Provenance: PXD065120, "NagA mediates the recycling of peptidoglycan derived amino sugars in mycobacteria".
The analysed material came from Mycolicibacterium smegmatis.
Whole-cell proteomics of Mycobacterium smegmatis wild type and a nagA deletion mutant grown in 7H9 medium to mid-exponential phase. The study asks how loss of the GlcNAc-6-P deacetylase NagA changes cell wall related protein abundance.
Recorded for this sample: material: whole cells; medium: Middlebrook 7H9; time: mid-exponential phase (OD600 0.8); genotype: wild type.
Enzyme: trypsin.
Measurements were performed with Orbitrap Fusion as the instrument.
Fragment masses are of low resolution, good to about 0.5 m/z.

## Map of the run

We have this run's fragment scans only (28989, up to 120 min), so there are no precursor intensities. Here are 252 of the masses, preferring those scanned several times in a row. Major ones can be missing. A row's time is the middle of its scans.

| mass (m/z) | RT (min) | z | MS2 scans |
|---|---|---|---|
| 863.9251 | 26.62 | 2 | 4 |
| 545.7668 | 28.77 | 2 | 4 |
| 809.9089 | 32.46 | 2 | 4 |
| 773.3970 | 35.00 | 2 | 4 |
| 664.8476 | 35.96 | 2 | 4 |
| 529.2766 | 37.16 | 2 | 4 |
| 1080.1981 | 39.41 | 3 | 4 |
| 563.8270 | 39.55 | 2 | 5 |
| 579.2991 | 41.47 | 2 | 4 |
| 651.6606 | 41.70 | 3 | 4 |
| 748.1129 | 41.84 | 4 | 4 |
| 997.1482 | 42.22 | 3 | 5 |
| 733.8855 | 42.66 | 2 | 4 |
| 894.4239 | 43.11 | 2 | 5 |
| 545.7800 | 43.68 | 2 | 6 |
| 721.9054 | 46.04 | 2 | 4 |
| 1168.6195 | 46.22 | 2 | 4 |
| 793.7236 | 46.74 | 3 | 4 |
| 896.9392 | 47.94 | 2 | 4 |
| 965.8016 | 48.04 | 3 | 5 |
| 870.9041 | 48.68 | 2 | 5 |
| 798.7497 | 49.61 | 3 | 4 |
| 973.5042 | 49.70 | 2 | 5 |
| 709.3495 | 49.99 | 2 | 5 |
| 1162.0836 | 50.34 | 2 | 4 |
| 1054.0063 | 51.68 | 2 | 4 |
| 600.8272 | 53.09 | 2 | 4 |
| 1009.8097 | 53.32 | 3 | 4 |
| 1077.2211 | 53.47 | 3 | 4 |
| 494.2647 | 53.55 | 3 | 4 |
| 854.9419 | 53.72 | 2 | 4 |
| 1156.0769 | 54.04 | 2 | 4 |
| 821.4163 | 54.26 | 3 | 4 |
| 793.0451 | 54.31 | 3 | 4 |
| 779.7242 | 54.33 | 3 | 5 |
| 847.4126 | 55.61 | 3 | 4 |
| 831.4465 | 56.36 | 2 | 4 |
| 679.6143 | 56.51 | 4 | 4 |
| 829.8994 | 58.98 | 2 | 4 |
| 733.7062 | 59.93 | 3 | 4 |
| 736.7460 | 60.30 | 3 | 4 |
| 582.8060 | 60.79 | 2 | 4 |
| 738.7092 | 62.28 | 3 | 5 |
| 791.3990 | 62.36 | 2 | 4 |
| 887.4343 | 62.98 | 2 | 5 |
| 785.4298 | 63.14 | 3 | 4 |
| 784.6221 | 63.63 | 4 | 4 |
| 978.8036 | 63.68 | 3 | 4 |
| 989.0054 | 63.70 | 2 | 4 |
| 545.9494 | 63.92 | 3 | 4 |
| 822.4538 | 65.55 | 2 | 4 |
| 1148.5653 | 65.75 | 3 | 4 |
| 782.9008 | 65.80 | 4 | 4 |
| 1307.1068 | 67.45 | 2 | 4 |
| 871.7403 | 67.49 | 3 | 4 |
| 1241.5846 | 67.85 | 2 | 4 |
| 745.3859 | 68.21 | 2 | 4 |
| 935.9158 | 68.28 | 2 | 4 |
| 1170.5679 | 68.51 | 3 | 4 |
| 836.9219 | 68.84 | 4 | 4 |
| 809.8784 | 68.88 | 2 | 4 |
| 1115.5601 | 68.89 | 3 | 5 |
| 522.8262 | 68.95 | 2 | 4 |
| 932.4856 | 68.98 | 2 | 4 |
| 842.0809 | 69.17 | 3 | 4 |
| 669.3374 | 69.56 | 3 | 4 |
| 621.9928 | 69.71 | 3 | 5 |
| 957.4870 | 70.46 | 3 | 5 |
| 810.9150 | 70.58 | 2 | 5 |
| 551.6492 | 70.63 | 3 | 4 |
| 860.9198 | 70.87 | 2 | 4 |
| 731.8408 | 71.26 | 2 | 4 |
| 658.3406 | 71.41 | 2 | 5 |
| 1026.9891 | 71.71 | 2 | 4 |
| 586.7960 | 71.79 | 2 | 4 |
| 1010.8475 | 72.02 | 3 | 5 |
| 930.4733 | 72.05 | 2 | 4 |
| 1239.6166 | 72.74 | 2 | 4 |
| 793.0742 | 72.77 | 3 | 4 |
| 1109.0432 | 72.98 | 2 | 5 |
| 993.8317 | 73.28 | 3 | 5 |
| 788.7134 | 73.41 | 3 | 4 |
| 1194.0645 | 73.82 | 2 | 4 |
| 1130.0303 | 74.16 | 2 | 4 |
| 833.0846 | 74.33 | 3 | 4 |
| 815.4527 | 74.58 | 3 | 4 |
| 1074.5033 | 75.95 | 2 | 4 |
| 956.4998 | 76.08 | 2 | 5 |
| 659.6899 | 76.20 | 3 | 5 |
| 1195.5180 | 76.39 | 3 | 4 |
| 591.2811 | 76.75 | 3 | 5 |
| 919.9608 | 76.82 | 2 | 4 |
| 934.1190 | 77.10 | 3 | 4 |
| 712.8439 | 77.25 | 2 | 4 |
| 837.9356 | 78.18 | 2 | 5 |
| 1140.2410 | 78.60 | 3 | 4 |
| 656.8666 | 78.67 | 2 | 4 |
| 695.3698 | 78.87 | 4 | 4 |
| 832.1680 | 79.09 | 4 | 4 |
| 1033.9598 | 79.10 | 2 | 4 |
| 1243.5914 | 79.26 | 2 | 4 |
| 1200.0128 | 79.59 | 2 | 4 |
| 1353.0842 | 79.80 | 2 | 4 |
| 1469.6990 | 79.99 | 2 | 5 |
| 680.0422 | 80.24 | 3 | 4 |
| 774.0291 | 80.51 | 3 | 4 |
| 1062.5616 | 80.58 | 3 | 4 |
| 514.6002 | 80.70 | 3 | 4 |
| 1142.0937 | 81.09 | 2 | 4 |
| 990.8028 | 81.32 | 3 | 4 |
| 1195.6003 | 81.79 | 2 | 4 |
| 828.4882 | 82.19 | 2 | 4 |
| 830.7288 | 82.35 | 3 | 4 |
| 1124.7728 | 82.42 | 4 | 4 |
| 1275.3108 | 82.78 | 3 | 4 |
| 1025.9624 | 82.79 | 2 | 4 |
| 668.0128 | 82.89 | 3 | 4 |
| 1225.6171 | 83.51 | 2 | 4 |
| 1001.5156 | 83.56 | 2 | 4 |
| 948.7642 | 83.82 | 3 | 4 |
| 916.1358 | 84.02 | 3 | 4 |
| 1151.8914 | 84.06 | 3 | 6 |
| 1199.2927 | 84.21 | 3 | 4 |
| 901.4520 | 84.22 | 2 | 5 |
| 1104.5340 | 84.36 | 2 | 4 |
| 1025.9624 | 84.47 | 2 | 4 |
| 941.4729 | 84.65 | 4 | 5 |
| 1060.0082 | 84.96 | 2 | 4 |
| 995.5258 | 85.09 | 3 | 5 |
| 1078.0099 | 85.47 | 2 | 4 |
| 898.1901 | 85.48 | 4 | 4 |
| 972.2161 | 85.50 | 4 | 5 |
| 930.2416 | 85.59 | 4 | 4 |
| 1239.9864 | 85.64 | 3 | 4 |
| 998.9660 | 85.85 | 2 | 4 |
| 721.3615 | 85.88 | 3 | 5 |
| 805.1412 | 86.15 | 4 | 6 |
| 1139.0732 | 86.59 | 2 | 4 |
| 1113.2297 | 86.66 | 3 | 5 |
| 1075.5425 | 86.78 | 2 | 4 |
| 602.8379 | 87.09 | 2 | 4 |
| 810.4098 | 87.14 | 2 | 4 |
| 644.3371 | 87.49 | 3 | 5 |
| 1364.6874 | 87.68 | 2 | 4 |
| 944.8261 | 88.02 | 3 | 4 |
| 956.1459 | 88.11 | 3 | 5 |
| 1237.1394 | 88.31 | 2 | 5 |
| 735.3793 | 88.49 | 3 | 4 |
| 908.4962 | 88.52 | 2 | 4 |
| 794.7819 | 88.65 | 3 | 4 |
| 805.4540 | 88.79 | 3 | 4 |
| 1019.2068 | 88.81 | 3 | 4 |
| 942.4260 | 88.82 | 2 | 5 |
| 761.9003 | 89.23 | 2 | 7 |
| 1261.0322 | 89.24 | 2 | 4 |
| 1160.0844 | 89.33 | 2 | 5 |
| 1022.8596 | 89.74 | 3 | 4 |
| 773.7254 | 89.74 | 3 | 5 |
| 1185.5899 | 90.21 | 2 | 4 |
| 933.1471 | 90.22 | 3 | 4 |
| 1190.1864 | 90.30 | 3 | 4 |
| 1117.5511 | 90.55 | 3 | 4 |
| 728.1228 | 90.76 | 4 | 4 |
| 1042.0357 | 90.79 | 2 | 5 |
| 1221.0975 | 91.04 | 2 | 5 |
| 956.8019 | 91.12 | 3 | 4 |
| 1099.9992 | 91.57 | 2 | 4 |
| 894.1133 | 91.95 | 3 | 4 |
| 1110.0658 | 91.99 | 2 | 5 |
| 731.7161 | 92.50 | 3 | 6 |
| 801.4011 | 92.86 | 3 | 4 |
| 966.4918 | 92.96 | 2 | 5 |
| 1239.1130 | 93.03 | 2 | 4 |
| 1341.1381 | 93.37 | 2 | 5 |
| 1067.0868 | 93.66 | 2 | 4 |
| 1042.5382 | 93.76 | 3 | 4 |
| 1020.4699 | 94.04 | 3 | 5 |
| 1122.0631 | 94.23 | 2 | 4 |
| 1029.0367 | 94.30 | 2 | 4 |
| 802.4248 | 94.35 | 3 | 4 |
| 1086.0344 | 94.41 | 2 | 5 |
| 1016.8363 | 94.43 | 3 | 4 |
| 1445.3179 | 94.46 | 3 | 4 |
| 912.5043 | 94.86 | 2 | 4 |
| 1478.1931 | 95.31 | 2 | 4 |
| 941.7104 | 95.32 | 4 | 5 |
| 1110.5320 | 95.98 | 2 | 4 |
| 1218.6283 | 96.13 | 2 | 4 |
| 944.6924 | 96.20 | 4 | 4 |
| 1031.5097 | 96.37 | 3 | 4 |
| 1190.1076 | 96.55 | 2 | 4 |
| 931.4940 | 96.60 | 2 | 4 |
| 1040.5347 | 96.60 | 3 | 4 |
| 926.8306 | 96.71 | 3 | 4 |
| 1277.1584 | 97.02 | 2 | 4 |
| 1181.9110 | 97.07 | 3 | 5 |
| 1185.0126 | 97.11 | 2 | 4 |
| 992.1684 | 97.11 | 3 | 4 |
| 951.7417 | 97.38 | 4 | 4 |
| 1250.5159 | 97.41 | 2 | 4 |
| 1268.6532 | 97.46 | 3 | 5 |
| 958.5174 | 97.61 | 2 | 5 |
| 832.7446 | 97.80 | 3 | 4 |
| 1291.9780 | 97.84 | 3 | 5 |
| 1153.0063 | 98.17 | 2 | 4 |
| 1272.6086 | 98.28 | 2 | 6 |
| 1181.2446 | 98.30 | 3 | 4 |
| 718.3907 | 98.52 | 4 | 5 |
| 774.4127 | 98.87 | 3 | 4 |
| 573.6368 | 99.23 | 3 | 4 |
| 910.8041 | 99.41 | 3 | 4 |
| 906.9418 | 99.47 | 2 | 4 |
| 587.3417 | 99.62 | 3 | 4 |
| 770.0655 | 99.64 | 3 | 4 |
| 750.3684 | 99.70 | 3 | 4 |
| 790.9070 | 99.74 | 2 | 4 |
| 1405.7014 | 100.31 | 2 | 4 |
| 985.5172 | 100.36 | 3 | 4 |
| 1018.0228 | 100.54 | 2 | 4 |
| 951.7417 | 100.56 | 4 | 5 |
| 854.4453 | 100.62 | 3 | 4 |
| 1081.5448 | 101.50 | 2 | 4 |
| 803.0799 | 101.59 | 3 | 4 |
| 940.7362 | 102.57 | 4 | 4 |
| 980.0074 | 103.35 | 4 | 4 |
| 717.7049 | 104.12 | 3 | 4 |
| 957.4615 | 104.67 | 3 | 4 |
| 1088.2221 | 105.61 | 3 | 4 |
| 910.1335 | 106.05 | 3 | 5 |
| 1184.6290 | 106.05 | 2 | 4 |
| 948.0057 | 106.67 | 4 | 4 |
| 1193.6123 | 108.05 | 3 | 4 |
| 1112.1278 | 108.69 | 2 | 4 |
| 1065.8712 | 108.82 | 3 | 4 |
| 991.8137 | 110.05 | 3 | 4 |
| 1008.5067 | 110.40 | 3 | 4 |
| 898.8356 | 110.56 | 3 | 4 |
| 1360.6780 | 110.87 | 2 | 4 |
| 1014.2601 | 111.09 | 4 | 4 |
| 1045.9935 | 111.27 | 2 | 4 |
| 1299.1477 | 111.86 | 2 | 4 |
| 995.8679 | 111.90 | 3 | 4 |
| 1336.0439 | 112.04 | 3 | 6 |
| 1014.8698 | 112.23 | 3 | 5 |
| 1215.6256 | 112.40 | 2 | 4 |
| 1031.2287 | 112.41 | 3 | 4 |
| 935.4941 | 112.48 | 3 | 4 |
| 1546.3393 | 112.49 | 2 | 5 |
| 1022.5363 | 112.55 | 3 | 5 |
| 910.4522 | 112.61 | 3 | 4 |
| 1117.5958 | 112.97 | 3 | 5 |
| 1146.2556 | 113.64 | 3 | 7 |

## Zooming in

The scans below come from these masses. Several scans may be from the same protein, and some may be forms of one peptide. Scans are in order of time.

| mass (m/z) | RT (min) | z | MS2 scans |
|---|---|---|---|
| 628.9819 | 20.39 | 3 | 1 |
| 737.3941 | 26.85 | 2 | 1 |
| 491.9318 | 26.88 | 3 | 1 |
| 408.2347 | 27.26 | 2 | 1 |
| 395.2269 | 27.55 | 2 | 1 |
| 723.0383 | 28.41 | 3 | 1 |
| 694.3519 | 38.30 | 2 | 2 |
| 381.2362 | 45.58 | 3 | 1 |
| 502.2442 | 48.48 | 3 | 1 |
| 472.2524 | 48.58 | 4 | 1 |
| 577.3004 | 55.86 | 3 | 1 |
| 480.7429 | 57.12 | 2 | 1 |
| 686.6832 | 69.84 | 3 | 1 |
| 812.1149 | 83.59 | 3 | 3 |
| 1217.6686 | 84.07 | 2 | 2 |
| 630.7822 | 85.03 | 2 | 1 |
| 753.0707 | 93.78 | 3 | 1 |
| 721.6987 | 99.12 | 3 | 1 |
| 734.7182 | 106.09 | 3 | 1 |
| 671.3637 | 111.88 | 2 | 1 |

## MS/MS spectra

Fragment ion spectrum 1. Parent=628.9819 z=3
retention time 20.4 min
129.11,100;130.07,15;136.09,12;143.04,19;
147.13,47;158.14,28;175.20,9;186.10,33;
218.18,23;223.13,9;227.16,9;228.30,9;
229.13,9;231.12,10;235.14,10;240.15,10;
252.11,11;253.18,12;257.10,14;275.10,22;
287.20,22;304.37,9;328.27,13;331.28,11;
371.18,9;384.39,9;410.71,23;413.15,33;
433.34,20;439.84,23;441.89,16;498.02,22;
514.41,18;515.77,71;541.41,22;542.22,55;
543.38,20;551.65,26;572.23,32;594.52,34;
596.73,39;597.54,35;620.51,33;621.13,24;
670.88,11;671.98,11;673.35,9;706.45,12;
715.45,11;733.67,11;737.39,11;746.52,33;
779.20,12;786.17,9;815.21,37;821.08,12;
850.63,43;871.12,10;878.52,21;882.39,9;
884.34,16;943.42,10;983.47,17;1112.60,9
Candidate: NAAHAERDAEFKANAAAK
Assignment confidence: confident, 99%
Other candidates: none close
Source protein: Uncharacterized protein MSMEG_2731/MSMEI_2664 (MSMEG_2731, A0QVX6)
Ion assignments: y1-18 or b3^2 (129.11), y1 (147.13), a2 (158.14), b2 (186.10), y2 (218.18), b3-17 (240.15), b3 (257.10), y8^2 (410.71), b8^2 (433.34), b6 (594.52), b12^2 (670.88), y7 (673.35), b13^2 (706.45), y14^2 (746.52), y15^2 (815.21), y16^2 (850.63)

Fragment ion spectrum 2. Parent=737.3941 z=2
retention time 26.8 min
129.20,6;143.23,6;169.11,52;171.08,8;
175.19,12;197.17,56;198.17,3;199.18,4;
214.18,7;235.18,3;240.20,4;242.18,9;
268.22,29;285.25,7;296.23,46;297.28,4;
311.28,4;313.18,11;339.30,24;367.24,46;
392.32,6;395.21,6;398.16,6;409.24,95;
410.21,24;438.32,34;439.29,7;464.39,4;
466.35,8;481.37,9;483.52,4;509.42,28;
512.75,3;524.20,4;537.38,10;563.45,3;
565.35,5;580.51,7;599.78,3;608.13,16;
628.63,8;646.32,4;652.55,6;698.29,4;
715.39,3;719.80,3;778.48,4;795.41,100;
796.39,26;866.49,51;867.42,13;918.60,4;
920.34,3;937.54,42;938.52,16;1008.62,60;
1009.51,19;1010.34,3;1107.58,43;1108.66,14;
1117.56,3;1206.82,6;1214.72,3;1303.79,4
Candidate: VAPVVAAAPSSDPHR
Assignment confidence: confident, 99%
Other candidates: none close
Source protein: Uncharacterized protein MSMEG_2731/MSMEI_2664 (MSMEG_2731, A0QVX6)
Ion assignments: a2 (143.23), b2 (171.08), y1 (175.19), a3 (240.20), b3 (268.22), a4 (339.30), b4 (367.24), y3-17 (392.32), y7^2 (398.16), y3 (409.24), y3+i (410.21), a5 (438.32), b5 (466.35), a6 (509.42), y4 (524.20), b6 (537.38), a7 (580.51), y13^2 (652.55), y6 (698.29), y7-17 (778.48), y7 (795.41), y7+i (796.39), y8 (866.49), y8+i (867.42), y9 (937.54), y9+i (938.52), y10 (1008.62), y10+i (1009.51), y11 (1107.58), y11+i (1108.66), y13 (1303.79)

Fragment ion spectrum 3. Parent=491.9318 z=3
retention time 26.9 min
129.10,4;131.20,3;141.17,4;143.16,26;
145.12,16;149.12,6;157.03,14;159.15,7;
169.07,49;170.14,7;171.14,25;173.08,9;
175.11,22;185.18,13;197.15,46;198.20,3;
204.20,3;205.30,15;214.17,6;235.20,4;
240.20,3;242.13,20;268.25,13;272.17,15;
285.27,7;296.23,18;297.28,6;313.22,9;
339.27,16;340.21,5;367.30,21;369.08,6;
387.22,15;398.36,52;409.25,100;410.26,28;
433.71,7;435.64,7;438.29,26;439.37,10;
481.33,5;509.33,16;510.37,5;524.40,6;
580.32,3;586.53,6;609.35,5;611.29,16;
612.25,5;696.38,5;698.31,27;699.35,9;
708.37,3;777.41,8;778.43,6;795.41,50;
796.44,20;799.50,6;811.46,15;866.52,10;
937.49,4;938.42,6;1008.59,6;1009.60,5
Same neutral mass as scan 2, at another charge and at about the same time. Shared peaks include that scan's y1, y3, y6, y7, y7^2, y8, y9 and y10.
Candidate: VAPVVAAAPSSDPHR
Assignment confidence: confident, 99%
Other candidates: none close
Source protein: Uncharacterized protein MSMEG_2731/MSMEI_2664 (MSMEG_2731, A0QVX6)
Ion assignments: a2 (143.16), y1-18 or y2^2 (157.03), b2 (171.14), y1 (175.11), y3^2 (205.30), a3 (240.20), b3 (268.25), y9^3 (313.22), a4 (339.27), b4 (367.30), y7^2 (398.36), y3 (409.25), y3+i (410.26), y8^2 (433.71), a5 (438.29), a6 (509.33), y5 (611.29), y5+i (612.25), y6 (698.31), y6+i (699.35), y7-18 (777.41), y7 (795.41), y7+i (796.44), y8 (866.52), y9 (937.49), y10 (1008.59)

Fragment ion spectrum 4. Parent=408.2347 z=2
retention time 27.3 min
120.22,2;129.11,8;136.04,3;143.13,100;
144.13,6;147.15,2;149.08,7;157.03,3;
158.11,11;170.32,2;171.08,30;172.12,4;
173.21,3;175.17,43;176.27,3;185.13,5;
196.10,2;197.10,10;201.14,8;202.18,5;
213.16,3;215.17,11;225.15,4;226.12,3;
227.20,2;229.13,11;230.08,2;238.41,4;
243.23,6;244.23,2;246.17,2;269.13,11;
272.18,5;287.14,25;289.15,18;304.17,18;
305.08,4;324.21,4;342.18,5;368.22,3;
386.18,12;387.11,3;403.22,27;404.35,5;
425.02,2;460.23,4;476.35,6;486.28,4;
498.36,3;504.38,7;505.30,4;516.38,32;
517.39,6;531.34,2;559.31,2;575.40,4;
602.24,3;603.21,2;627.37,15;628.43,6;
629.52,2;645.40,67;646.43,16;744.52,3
Candidate: AVEIVER
Assignment confidence: confident, 99%
Other candidates: none close
Source protein: TetR-family transcriptional regulator (MSMEI_0981, I7FZQ1)
Ion assignments: a2 (143.13), y1-17 (158.11), b2 (171.08), y1 (175.17), a3 (272.18), y2-17 (287.14), y2 (304.17), y3-17 (386.18), y3-17+i (387.11), y3 (403.22), y3+i (404.35), y4-18 (498.36), y4 (516.38), y4+i (517.39), y5-18 (627.37), y5 (645.40), y5+i (646.43), y6 (744.52)

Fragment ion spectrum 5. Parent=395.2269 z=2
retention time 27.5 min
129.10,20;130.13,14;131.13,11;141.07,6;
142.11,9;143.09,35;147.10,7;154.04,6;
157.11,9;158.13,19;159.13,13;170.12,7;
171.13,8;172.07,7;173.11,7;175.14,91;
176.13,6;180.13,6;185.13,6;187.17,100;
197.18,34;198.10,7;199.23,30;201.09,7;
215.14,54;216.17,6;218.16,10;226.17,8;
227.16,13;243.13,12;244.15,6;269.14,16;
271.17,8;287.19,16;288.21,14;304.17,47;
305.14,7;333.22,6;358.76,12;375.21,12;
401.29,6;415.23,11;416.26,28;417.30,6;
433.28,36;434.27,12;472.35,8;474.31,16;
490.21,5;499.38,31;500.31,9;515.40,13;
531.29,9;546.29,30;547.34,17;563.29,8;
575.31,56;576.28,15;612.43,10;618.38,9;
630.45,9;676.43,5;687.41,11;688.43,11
Candidate: TITGLER
Assignment confidence: confident, 99%
Other candidates: none close
Source protein: Uncharacterized protein MSMEG_2731/MSMEI_2664 (MSMEG_2731, A0QVX6)
Ion assignments: y1-18 (157.11), y1-17 (158.13), y1 (175.14), a2 (187.17), b2-18 (197.18), b2 (215.14), y2-17 (287.19), y2 (304.17), y3 (417.30), y4 (474.31), y5 (575.31), y5+i (576.28), y6 (688.43)

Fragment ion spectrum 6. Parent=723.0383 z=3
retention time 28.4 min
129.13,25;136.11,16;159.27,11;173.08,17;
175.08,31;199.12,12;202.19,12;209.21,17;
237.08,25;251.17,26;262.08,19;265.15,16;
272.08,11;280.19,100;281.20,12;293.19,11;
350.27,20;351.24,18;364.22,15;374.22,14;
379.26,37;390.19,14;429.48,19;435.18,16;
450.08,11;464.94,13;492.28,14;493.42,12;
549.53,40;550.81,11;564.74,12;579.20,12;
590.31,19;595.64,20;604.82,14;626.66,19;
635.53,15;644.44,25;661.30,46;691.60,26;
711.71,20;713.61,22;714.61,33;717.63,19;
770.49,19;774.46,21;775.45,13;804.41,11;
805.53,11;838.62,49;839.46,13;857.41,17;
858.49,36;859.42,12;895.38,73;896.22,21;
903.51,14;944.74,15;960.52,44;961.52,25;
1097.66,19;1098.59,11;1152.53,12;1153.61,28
Candidate: AAHVLHLAQEHGEIGTEAQR
Assignment confidence: confident, 99%
Other candidates: none close
Source protein: Secreted protein (MSMEG_2112, A0QU82)
Ion assignments: y1 (175.08), b3 (280.19), y3 (374.22), b4 (379.26), b5 (492.28), y10^2 (549.53), b11^2 or y11-18^2 (604.82), y6 (661.30), y13^2 (713.61), y7 (774.46), y7+i (775.45), y15^2 (838.62), y16^2 (895.38), y8 (903.51), y17^2 (944.74), y9 (960.52), y9+i (961.52), y10 (1097.66), y10+i (1098.59)

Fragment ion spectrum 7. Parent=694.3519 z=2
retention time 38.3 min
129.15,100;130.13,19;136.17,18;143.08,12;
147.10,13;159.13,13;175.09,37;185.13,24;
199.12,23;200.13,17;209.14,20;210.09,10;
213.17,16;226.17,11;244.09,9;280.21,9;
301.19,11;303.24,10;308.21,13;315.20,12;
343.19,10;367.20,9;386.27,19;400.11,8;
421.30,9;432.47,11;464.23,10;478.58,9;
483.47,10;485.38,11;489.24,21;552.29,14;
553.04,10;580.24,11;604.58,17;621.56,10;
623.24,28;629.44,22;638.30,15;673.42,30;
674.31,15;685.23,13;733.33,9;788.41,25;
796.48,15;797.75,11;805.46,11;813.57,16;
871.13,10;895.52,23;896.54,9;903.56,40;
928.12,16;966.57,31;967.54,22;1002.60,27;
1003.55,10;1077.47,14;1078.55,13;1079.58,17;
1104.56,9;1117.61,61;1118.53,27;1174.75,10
Candidate: AAKDVDDALWQR
Assignment confidence: confident, 99%
Other candidates: none close
Source protein: Uncharacterized protein MSMEG_2731/MSMEI_2664 (MSMEG_2731, A0QVX6)
Ion assignments: b2 (143.08), Imm-W (159.13), y1 (175.09), y2 (303.24), b4 (386.27), b5 (485.38), y3 (489.24), y5 (673.42), y5+i (674.31), y6 (788.41), y7 (903.56), y8 (1002.60), y8+i (1003.55), y9 (1117.61), y9+i (1118.53)

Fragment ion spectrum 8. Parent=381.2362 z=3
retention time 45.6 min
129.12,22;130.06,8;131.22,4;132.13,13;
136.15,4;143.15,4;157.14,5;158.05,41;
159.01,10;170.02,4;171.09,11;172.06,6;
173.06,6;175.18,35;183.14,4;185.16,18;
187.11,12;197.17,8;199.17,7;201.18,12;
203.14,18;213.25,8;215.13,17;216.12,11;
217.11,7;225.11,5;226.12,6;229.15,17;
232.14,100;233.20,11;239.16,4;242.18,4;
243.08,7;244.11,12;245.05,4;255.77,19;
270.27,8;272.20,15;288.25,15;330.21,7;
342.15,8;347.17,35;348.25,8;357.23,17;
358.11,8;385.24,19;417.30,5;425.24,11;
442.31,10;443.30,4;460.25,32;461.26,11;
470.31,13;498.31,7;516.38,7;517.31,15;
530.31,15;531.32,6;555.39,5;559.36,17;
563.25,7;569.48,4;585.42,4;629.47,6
Candidate: IKDLIVIDGR
Assignment confidence: confident, 99%
Other candidates: none close
Source protein: Acyl-CoA ligase FadD31 (MSMEI_4769, I7FR23)
Ion assignments: y1-18 (157.14), y1 (175.18), y2-17 (215.13), y2 (232.14), b2 (242.18), y3 (347.17), b3 (357.23), y4 (460.25), y4+i (461.26), b4 (470.31), y5 (559.36)

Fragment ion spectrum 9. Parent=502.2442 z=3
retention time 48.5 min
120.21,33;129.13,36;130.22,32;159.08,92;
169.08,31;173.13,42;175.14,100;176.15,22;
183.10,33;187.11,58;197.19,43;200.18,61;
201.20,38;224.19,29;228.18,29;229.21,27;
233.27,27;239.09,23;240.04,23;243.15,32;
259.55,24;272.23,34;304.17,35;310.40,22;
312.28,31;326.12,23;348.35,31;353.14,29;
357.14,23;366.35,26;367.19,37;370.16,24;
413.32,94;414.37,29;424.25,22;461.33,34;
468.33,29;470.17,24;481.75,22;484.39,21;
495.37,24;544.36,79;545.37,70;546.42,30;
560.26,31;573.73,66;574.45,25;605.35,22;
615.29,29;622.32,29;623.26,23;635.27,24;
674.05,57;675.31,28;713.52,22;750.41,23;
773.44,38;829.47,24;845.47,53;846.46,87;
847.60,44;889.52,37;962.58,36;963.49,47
Candidate: NLSVEPDQFYHR
Assignment confidence: confident, 99%
Other candidates: none close
Source protein: Haloacid dehalogenase, type II (MSMEG_4059, A0QZK7)
Ion assignments: Imm-F (120.21), y1 (175.14), a2 (200.18), b2 (228.18), y2 (312.28), y6-18^2 (424.25), y7^2 (481.75), y4-17 (605.35), y4 (622.32), y5 (750.41), y7 (962.58)

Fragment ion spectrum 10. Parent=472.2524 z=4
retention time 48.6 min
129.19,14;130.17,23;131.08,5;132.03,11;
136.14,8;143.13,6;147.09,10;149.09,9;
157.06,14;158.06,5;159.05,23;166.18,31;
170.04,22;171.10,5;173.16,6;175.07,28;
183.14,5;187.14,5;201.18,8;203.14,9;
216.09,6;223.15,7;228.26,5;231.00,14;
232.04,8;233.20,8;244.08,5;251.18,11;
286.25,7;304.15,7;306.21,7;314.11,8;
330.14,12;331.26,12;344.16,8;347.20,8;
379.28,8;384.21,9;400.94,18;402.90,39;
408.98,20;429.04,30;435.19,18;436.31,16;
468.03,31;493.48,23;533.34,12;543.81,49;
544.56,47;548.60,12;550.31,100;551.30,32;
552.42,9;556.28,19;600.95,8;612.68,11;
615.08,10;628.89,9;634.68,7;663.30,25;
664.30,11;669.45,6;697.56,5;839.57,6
Candidate: RYDDLHTEVALLERR
Assignment confidence: confident, 99%
Other candidates: none close
Source protein: Uncharacterized protein MSMEG_2731/MSMEI_2664 (MSMEG_2731, A0QVX6)
Ion assignments: a1 (129.19), Imm-Y (136.14), y1-18 (157.06), y2^2 (166.18), y1 (175.07), y2-17 (314.11), y6^2 (379.28), b6^2 or b10^3 (400.94), y7^2 (429.04), b3 (435.19), precursor-18^4 (468.03), y8^2 (493.48), y9^2 (543.81), b4 (550.31), b4+i (551.30), y4-17 or b9-18^2 (556.28), b10^2 (600.95), y10^2 (612.68), b5 (663.30), b5+i (664.30), y7-17 (839.57)

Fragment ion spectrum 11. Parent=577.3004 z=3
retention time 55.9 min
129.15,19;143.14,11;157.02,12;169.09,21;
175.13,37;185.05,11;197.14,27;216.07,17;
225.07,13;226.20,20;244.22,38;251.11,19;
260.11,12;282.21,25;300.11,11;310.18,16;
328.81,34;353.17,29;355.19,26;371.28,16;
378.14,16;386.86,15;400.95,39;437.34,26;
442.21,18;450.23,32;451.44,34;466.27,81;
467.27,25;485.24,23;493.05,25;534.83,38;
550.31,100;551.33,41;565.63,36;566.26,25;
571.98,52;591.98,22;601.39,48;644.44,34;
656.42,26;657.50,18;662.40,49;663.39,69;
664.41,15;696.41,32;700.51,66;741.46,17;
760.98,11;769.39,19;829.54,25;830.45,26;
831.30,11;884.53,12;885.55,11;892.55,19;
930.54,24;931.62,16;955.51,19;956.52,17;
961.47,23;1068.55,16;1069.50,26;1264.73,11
Compared with scan 10, this peptide measures about 156.10 Da lighter. Recurring here: that scan's b4, b5 and y1.
Candidate: RYDDLHTEVALLER
Assignment confidence: confident, 99%
Other candidates: none close
Source protein: Uncharacterized protein MSMEG_2731/MSMEI_2664 (MSMEG_2731, A0QVX6)
Ion assignments: a1 (129.15), y1 (175.13), b6^2 or b10^3 (400.95), b7^2 (451.44), b4 (550.31), b4+i (551.33), b9^2 (565.63), b10-18^2 (591.98), y5 (601.39), b5 (663.39), b5+i (664.41), y6 (700.51), y7 (829.54), y8 (930.54), y8+i (931.62)

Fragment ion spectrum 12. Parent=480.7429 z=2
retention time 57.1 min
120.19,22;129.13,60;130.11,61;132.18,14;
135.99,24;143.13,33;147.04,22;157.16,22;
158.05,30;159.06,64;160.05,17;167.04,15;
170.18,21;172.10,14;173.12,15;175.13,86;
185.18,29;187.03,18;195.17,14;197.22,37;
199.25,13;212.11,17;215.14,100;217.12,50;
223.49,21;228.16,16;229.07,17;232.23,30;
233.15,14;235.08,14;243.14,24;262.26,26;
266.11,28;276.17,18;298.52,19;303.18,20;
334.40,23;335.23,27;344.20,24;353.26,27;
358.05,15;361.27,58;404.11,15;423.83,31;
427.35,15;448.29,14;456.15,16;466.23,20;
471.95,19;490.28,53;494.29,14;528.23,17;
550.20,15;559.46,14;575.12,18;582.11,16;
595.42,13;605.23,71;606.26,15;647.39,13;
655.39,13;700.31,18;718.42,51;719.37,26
Candidate: EILDEWR
Assignment confidence: confident, 99%
Other candidates: none close
Source protein: Uncharacterized protein MSMEG_2731/MSMEI_2664 (MSMEG_2731, A0QVX6)
Ion assignments: y1-18 (157.16), Imm-W (159.06), y1 (175.13), a2 (215.14), b2 (243.14), y4^2 (303.18), y2-17 (344.20), y2 (361.27), precursor-18^2 (471.95), y3 (490.28), y4 (605.23), y4+i (606.26), y5-18 (700.31), y5 (718.42), y5+i (719.37)

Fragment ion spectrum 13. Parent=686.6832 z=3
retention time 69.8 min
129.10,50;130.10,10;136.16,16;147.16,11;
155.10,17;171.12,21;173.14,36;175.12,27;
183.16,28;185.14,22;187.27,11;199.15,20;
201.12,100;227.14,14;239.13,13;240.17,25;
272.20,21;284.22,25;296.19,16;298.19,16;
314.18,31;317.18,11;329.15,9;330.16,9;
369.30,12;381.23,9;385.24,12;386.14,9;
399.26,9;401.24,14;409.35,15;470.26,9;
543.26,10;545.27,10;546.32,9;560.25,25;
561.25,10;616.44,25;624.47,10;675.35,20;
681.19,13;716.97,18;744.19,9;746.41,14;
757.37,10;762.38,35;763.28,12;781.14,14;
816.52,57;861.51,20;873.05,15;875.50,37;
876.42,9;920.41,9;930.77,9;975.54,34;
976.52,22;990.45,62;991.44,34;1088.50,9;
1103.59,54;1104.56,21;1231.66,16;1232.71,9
Candidate: EALLAEAEKIDLSDNEAAR
Assignment confidence: confident, 99%
Other candidates: none close
Source protein: Uncharacterized protein MSMEG_2731/MSMEI_2664 (MSMEG_2731, A0QVX6)
Ion assignments: a2 (173.14), y1 (175.12), b2-18 (183.16), b2 (201.12), b3-18 (296.19), b3 (314.18), y3 (317.18), a4 (399.26), b4-18 (409.35), y5-17 or y10-18^2 (543.26), y5 (560.25), y5+i (561.25), y11^2 (616.44), y6 (675.35), y7 (762.38), y7+i (763.28), y14^2 (781.14), y15^2 (816.52), y16^2 (873.05), y8 (875.50), y8+i (876.42), y9 (990.45), y9+i (991.44), y10 (1103.59), y10+i (1104.56), y11 (1231.66), y11+i (1232.71)

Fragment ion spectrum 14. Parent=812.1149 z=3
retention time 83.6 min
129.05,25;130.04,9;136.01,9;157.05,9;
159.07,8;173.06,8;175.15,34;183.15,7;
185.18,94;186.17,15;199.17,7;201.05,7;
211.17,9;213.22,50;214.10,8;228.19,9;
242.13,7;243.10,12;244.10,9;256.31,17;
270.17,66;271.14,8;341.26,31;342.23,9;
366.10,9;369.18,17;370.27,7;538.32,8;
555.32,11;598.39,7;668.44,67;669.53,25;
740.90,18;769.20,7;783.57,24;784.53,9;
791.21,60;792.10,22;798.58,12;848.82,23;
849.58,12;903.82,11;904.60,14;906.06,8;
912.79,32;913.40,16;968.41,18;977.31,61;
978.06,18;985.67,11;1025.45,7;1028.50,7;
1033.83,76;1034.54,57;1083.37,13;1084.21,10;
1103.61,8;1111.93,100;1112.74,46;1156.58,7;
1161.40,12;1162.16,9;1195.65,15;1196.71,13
Candidate: IVGVIEQDTGARPISDDLPALVR
Assignment confidence: confident, 99%
Other candidates: none close
Source protein: TetR-family transcriptional regulator (MSMEI_0981, I7FZQ1)
Ion assignments: y1-18 (157.05), y1 (175.15), a2 (185.18), b2 (213.22), a3 (242.13), b3 (270.17), a4 (341.26), b4 (369.18), y5-17 (538.32), y5 (555.32), y11^2 (598.39), y6 (668.44), y6+i (669.53), y14^2 (740.90), b15^2 (769.20), y7 (783.57), y7+i (784.53), y15^2 (791.21), y16^2 (848.82), y17^2 (912.79), y18^2 (977.31), y9 (985.67), y19^2 (1033.83), y20^2 (1083.37), y21^2 (1111.93), y22^2 (1161.40), y11 (1195.65), y11+i (1196.71)

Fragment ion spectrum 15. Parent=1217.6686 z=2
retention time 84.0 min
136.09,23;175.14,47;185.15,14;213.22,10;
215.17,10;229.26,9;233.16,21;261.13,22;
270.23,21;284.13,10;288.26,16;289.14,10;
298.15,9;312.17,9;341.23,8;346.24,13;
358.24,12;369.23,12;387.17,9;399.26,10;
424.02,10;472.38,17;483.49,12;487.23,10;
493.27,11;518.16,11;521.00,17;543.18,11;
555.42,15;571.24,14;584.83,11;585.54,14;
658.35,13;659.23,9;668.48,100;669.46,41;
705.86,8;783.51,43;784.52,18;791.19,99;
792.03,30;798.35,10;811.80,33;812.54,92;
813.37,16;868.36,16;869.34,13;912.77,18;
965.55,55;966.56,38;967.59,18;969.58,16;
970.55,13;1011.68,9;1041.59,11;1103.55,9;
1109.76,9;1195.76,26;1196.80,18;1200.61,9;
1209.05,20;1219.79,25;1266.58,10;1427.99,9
The same neutral mass as scan 14, at another charge and at about the same time. Recurring here: that scan's b4, y1, y5, y6, y7, y11, y15^2 and y17^2.
Candidate: IVGVIEQDTGARPISDDLPALVR
Assignment confidence: confident, 99%
Other candidates: none close
Source protein: TetR-family transcriptional regulator (MSMEI_0981, I7FZQ1)
Ion assignments: y1 (175.14), a2 (185.15), b2 (213.22), b3 (270.23), a4 (341.23), b4 (369.23), y3 (387.17), y5 (555.42), y6 (668.48), y6+i (669.46), y7 (783.51), y7+i (784.52), y15^2 (791.19), y17^2 (912.77), y11 (1195.76), y11+i (1196.80)

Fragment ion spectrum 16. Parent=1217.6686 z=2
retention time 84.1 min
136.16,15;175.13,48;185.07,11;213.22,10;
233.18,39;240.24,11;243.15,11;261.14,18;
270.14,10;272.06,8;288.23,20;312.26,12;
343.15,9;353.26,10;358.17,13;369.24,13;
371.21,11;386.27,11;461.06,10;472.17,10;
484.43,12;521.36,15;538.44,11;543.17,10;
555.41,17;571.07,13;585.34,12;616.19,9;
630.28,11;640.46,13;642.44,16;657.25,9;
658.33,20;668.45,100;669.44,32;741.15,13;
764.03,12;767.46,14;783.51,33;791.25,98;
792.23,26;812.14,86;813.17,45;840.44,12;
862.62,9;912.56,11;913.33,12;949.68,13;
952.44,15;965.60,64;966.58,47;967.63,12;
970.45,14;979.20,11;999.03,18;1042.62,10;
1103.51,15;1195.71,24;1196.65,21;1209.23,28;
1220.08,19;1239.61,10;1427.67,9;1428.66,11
Same precursor as scan 15 and at about the same time. Shared peaks include that scan's b4, y1, y5, y6, y7, y11, y15^2 and y17^2.
Candidate: IVGVIEQDTGARPISDDLPALVR
Assignment confidence: fairly confident, 90%
Other candidates: none close
Source protein: TetR-family transcriptional regulator (MSMEI_0981, I7FZQ1)
Ion assignments: y1 (175.13), b2 (213.22), b3 (270.14), b4 (369.24), y5-17 (538.44), y5 (555.41), y6 (668.45), y6+i (669.44), y7 (783.51), y15^2 (791.25), y17^2 (912.56), y11 (1195.71), y11+i (1196.65), b12 (1239.61)

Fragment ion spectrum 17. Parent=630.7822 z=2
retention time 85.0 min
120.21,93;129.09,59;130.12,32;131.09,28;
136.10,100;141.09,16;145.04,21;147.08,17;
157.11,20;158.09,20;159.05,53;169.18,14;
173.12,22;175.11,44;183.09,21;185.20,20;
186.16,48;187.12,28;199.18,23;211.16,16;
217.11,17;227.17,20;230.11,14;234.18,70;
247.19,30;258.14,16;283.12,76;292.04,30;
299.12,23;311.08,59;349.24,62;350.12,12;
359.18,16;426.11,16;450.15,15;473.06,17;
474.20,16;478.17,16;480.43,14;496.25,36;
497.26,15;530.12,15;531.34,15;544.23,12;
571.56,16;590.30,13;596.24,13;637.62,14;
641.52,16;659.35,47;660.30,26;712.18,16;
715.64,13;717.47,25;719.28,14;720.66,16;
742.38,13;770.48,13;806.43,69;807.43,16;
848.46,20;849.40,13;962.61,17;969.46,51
Candidate: SGFYFYFDSK
Assignment confidence: confident, 99%
Other candidates: none close
Source protein: TetR-family transcriptional regulator (MSMEI_0981, I7FZQ1)
Ion assignments: Imm-F (120.21), y1-18 (129.09), Imm-Y (136.10), b2 (145.04), y1 (147.08), y2-17 (217.11), y2 (234.18), b3 (292.04), y3 (349.24), y3+i (350.12), y4 (496.25), y4+i (497.26), y5 (659.35), y5+i (660.30), y6 (806.43), y6+i (807.43), y7 (969.46)

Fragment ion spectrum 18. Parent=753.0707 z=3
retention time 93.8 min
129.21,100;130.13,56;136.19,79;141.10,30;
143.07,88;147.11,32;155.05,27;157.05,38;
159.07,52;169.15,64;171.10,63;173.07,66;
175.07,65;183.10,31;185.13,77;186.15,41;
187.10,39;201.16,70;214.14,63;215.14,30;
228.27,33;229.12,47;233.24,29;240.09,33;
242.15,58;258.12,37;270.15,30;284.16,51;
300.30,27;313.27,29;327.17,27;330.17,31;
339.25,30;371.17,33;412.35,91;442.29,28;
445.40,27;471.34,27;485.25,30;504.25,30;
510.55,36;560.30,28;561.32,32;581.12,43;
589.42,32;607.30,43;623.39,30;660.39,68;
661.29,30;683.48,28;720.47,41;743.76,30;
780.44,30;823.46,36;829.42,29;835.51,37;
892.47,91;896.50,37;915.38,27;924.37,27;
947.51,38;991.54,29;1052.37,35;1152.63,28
Candidate: RLYGVAYTLDNVGDIYLVGR
Assignment confidence: confident, 99%
Other candidates: none close
Source protein: Histidine kinase (MSMEG_0934, A0QQZ9)
Ion assignments: Imm-Y (136.19), y1 (175.07), y2-18 (214.14), a2 (242.15), b2 (270.15), y3-18 (313.27), b7^2 (412.35), b5 or y5-18 (589.42), y5 (607.30), b6 (660.39), b6+i (661.29), b12^2 (683.48), y6 (720.47), b7 (823.46), y7 (835.51), y8 (892.47), b8 (924.37), y9 (991.54), b10 (1152.63)

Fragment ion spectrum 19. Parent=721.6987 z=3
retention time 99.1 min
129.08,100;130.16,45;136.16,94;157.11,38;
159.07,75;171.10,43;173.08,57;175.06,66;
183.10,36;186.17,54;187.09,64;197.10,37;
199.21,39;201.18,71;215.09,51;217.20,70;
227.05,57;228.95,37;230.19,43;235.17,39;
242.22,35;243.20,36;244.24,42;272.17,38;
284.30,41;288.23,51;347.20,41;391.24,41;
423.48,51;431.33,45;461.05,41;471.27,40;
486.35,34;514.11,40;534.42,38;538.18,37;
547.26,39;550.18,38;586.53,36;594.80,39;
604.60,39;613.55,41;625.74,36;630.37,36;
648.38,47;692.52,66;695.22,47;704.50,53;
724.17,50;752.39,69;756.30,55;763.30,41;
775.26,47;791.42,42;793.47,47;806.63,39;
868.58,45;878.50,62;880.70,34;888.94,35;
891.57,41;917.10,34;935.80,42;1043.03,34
Candidate: ELLEEQPFADISVSTISER
Assignment confidence: fairly confident, 90%
Other candidates: none close
Source protein: TetR-family transcriptional regulator (MSMEI_0981, I7FZQ1)
Ion assignments: y1 (175.06), a2 (215.09), b2 (243.20), y3 (391.24), y6 (692.52), y7 (791.42), y8 (878.50)

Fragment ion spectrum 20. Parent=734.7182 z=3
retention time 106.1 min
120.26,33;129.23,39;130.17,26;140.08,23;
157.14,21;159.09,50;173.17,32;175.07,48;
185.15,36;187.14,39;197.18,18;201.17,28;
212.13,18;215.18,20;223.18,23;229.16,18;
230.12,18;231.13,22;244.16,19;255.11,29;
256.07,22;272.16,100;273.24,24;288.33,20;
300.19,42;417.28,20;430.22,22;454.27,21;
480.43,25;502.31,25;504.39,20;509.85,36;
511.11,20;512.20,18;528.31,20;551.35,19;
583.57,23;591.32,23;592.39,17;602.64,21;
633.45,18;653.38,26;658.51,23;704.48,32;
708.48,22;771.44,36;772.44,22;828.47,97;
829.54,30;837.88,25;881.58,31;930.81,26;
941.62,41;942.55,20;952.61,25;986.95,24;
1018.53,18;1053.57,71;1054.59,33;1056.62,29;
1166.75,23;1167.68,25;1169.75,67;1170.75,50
Candidate: QTLGEAAVEHITTFLSSELR
Assignment confidence: confident, 99%
Other candidates: none close
Source protein: Glutamate--ammonia ligase (MSMEI_1084, I7G4U1)
Ion assignments: Imm-F (120.26), y1-18 (157.14), y1 (175.07), b2-18 (212.13), b2 (230.12), y2 (288.33), y3 (417.28), y4 (504.39), b10-18^2 (509.85), y5 (591.32), b7-18 (653.38), y18^3 (658.51), y6 (704.48), y15^2 (837.88), y17^2 (930.81), y8 (952.61), y18^2 (986.95), b10-18 (1018.53), y9 (1053.57), y9+i (1054.59), y10 (1166.75)

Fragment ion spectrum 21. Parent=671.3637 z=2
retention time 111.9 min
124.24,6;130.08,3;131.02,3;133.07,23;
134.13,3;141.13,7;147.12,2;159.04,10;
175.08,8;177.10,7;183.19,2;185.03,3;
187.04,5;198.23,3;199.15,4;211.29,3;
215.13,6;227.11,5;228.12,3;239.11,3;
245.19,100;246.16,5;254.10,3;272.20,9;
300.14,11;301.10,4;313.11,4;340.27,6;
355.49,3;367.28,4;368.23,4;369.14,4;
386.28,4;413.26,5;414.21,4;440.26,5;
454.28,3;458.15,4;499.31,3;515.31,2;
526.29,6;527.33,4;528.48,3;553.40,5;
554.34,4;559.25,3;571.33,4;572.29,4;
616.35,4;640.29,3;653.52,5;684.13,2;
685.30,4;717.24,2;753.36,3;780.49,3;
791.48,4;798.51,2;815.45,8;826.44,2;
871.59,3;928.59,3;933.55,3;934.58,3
Candidate: LWLSALWGGLPE
Assignment confidence: fairly confident, 90%
Other candidates: none close
Source protein: TetR-family transcriptional regulator (MSMEI_0981, I7FZQ1)
Ion assignments: y1-18 (130.08), Imm-W (159.04), y2-18 (227.11), y2 (245.19), a2 (272.20), b2 (300.14), y3-18 (340.27), b3 (413.26), y5-18 (454.28), b5-18 (553.40), b5 (571.33), y6-18 (640.29), y7-18 (753.36)

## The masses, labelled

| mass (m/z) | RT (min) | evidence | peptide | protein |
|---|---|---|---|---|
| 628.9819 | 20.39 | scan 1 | NAAHAERDAEFKANAAAK | MSMEG_2731 |
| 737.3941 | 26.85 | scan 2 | VAPVVAAAPSSDPHR | MSMEG_2731 |
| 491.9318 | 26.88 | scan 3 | VAPVVAAAPSSDPHR | MSMEG_2731 |
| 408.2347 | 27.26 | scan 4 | AVEIVER | TetR-family transcriptional regulator (I7FZQ1) |
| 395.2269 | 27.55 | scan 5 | TITGLER | MSMEG_2731 |
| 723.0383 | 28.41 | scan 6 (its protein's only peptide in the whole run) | AAHVLHLAQEHGEIGTEAQR | Secreted protein (A0QU82) (rests on one peptide) |
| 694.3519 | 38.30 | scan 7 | AAKDVDDALWQR | MSMEG_2731 |
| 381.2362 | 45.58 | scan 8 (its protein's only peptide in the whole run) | IKDLIVIDGR | Acyl-CoA ligase FadD31 (I7FR23) (rests on one peptide) |
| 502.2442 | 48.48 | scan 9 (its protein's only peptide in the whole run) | NLSVEPDQFYHR | Haloacid dehalogenase, type II (A0QZK7) (rests on one peptide) |
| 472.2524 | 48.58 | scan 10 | RYDDLHTEVALLERR | MSMEG_2731 |
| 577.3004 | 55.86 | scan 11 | RYDDLHTEVALLER | MSMEG_2731 |
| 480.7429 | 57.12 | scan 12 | EILDEWR | MSMEG_2731 |
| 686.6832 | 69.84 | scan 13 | EALLAEAEKIDLSDNEAAR | MSMEG_2731 |
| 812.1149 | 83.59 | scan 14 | IVGVIEQDTGARPISDDLPALVR | TetR-family transcriptional regulator (I7FZQ1) |
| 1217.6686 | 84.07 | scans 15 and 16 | IVGVIEQDTGARPISDDLPALVR | TetR-family transcriptional regulator (I7FZQ1) |
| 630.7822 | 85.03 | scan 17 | SGFYFYFDSK | TetR-family transcriptional regulator (I7FZQ1) |
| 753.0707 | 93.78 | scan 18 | RLYGVAYTLDNVGDIYLVGR | Histidine kinase (A0QQZ9) |
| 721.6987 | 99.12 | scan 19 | ELLEEQPFADISVSTISER | TetR-family transcriptional regulator (I7FZQ1) |
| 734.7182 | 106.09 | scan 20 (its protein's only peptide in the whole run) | QTLGEAAVEHITTFLSSELR | Glutamate--ammonia ligase (I7G4U1) (rests on one peptide) |
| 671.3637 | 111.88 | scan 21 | LWLSALWGGLPE | TetR-family transcriptional regulator (I7FZQ1) |

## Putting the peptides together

- Scans 1, 2, 3, 5, 7, 10, 11, 12 and 13: 8 peptides of Uncharacterized protein MSMEG_2731/MSMEI_2664 (MSMEG_2731, A0QVX6). These scans cover residues 44-58, 97-111, 204-217, 292-303 and 316-352 of its 454 residues.
- Scans 4, 14, 15, 16, 17, 19 and 21: 5 peptides of TetR-family transcriptional regulator (MSMEI_0981, I7FZQ1). These scans cover residues 45-63, 69-78, 159-181 and 207-225 of its 225 residues.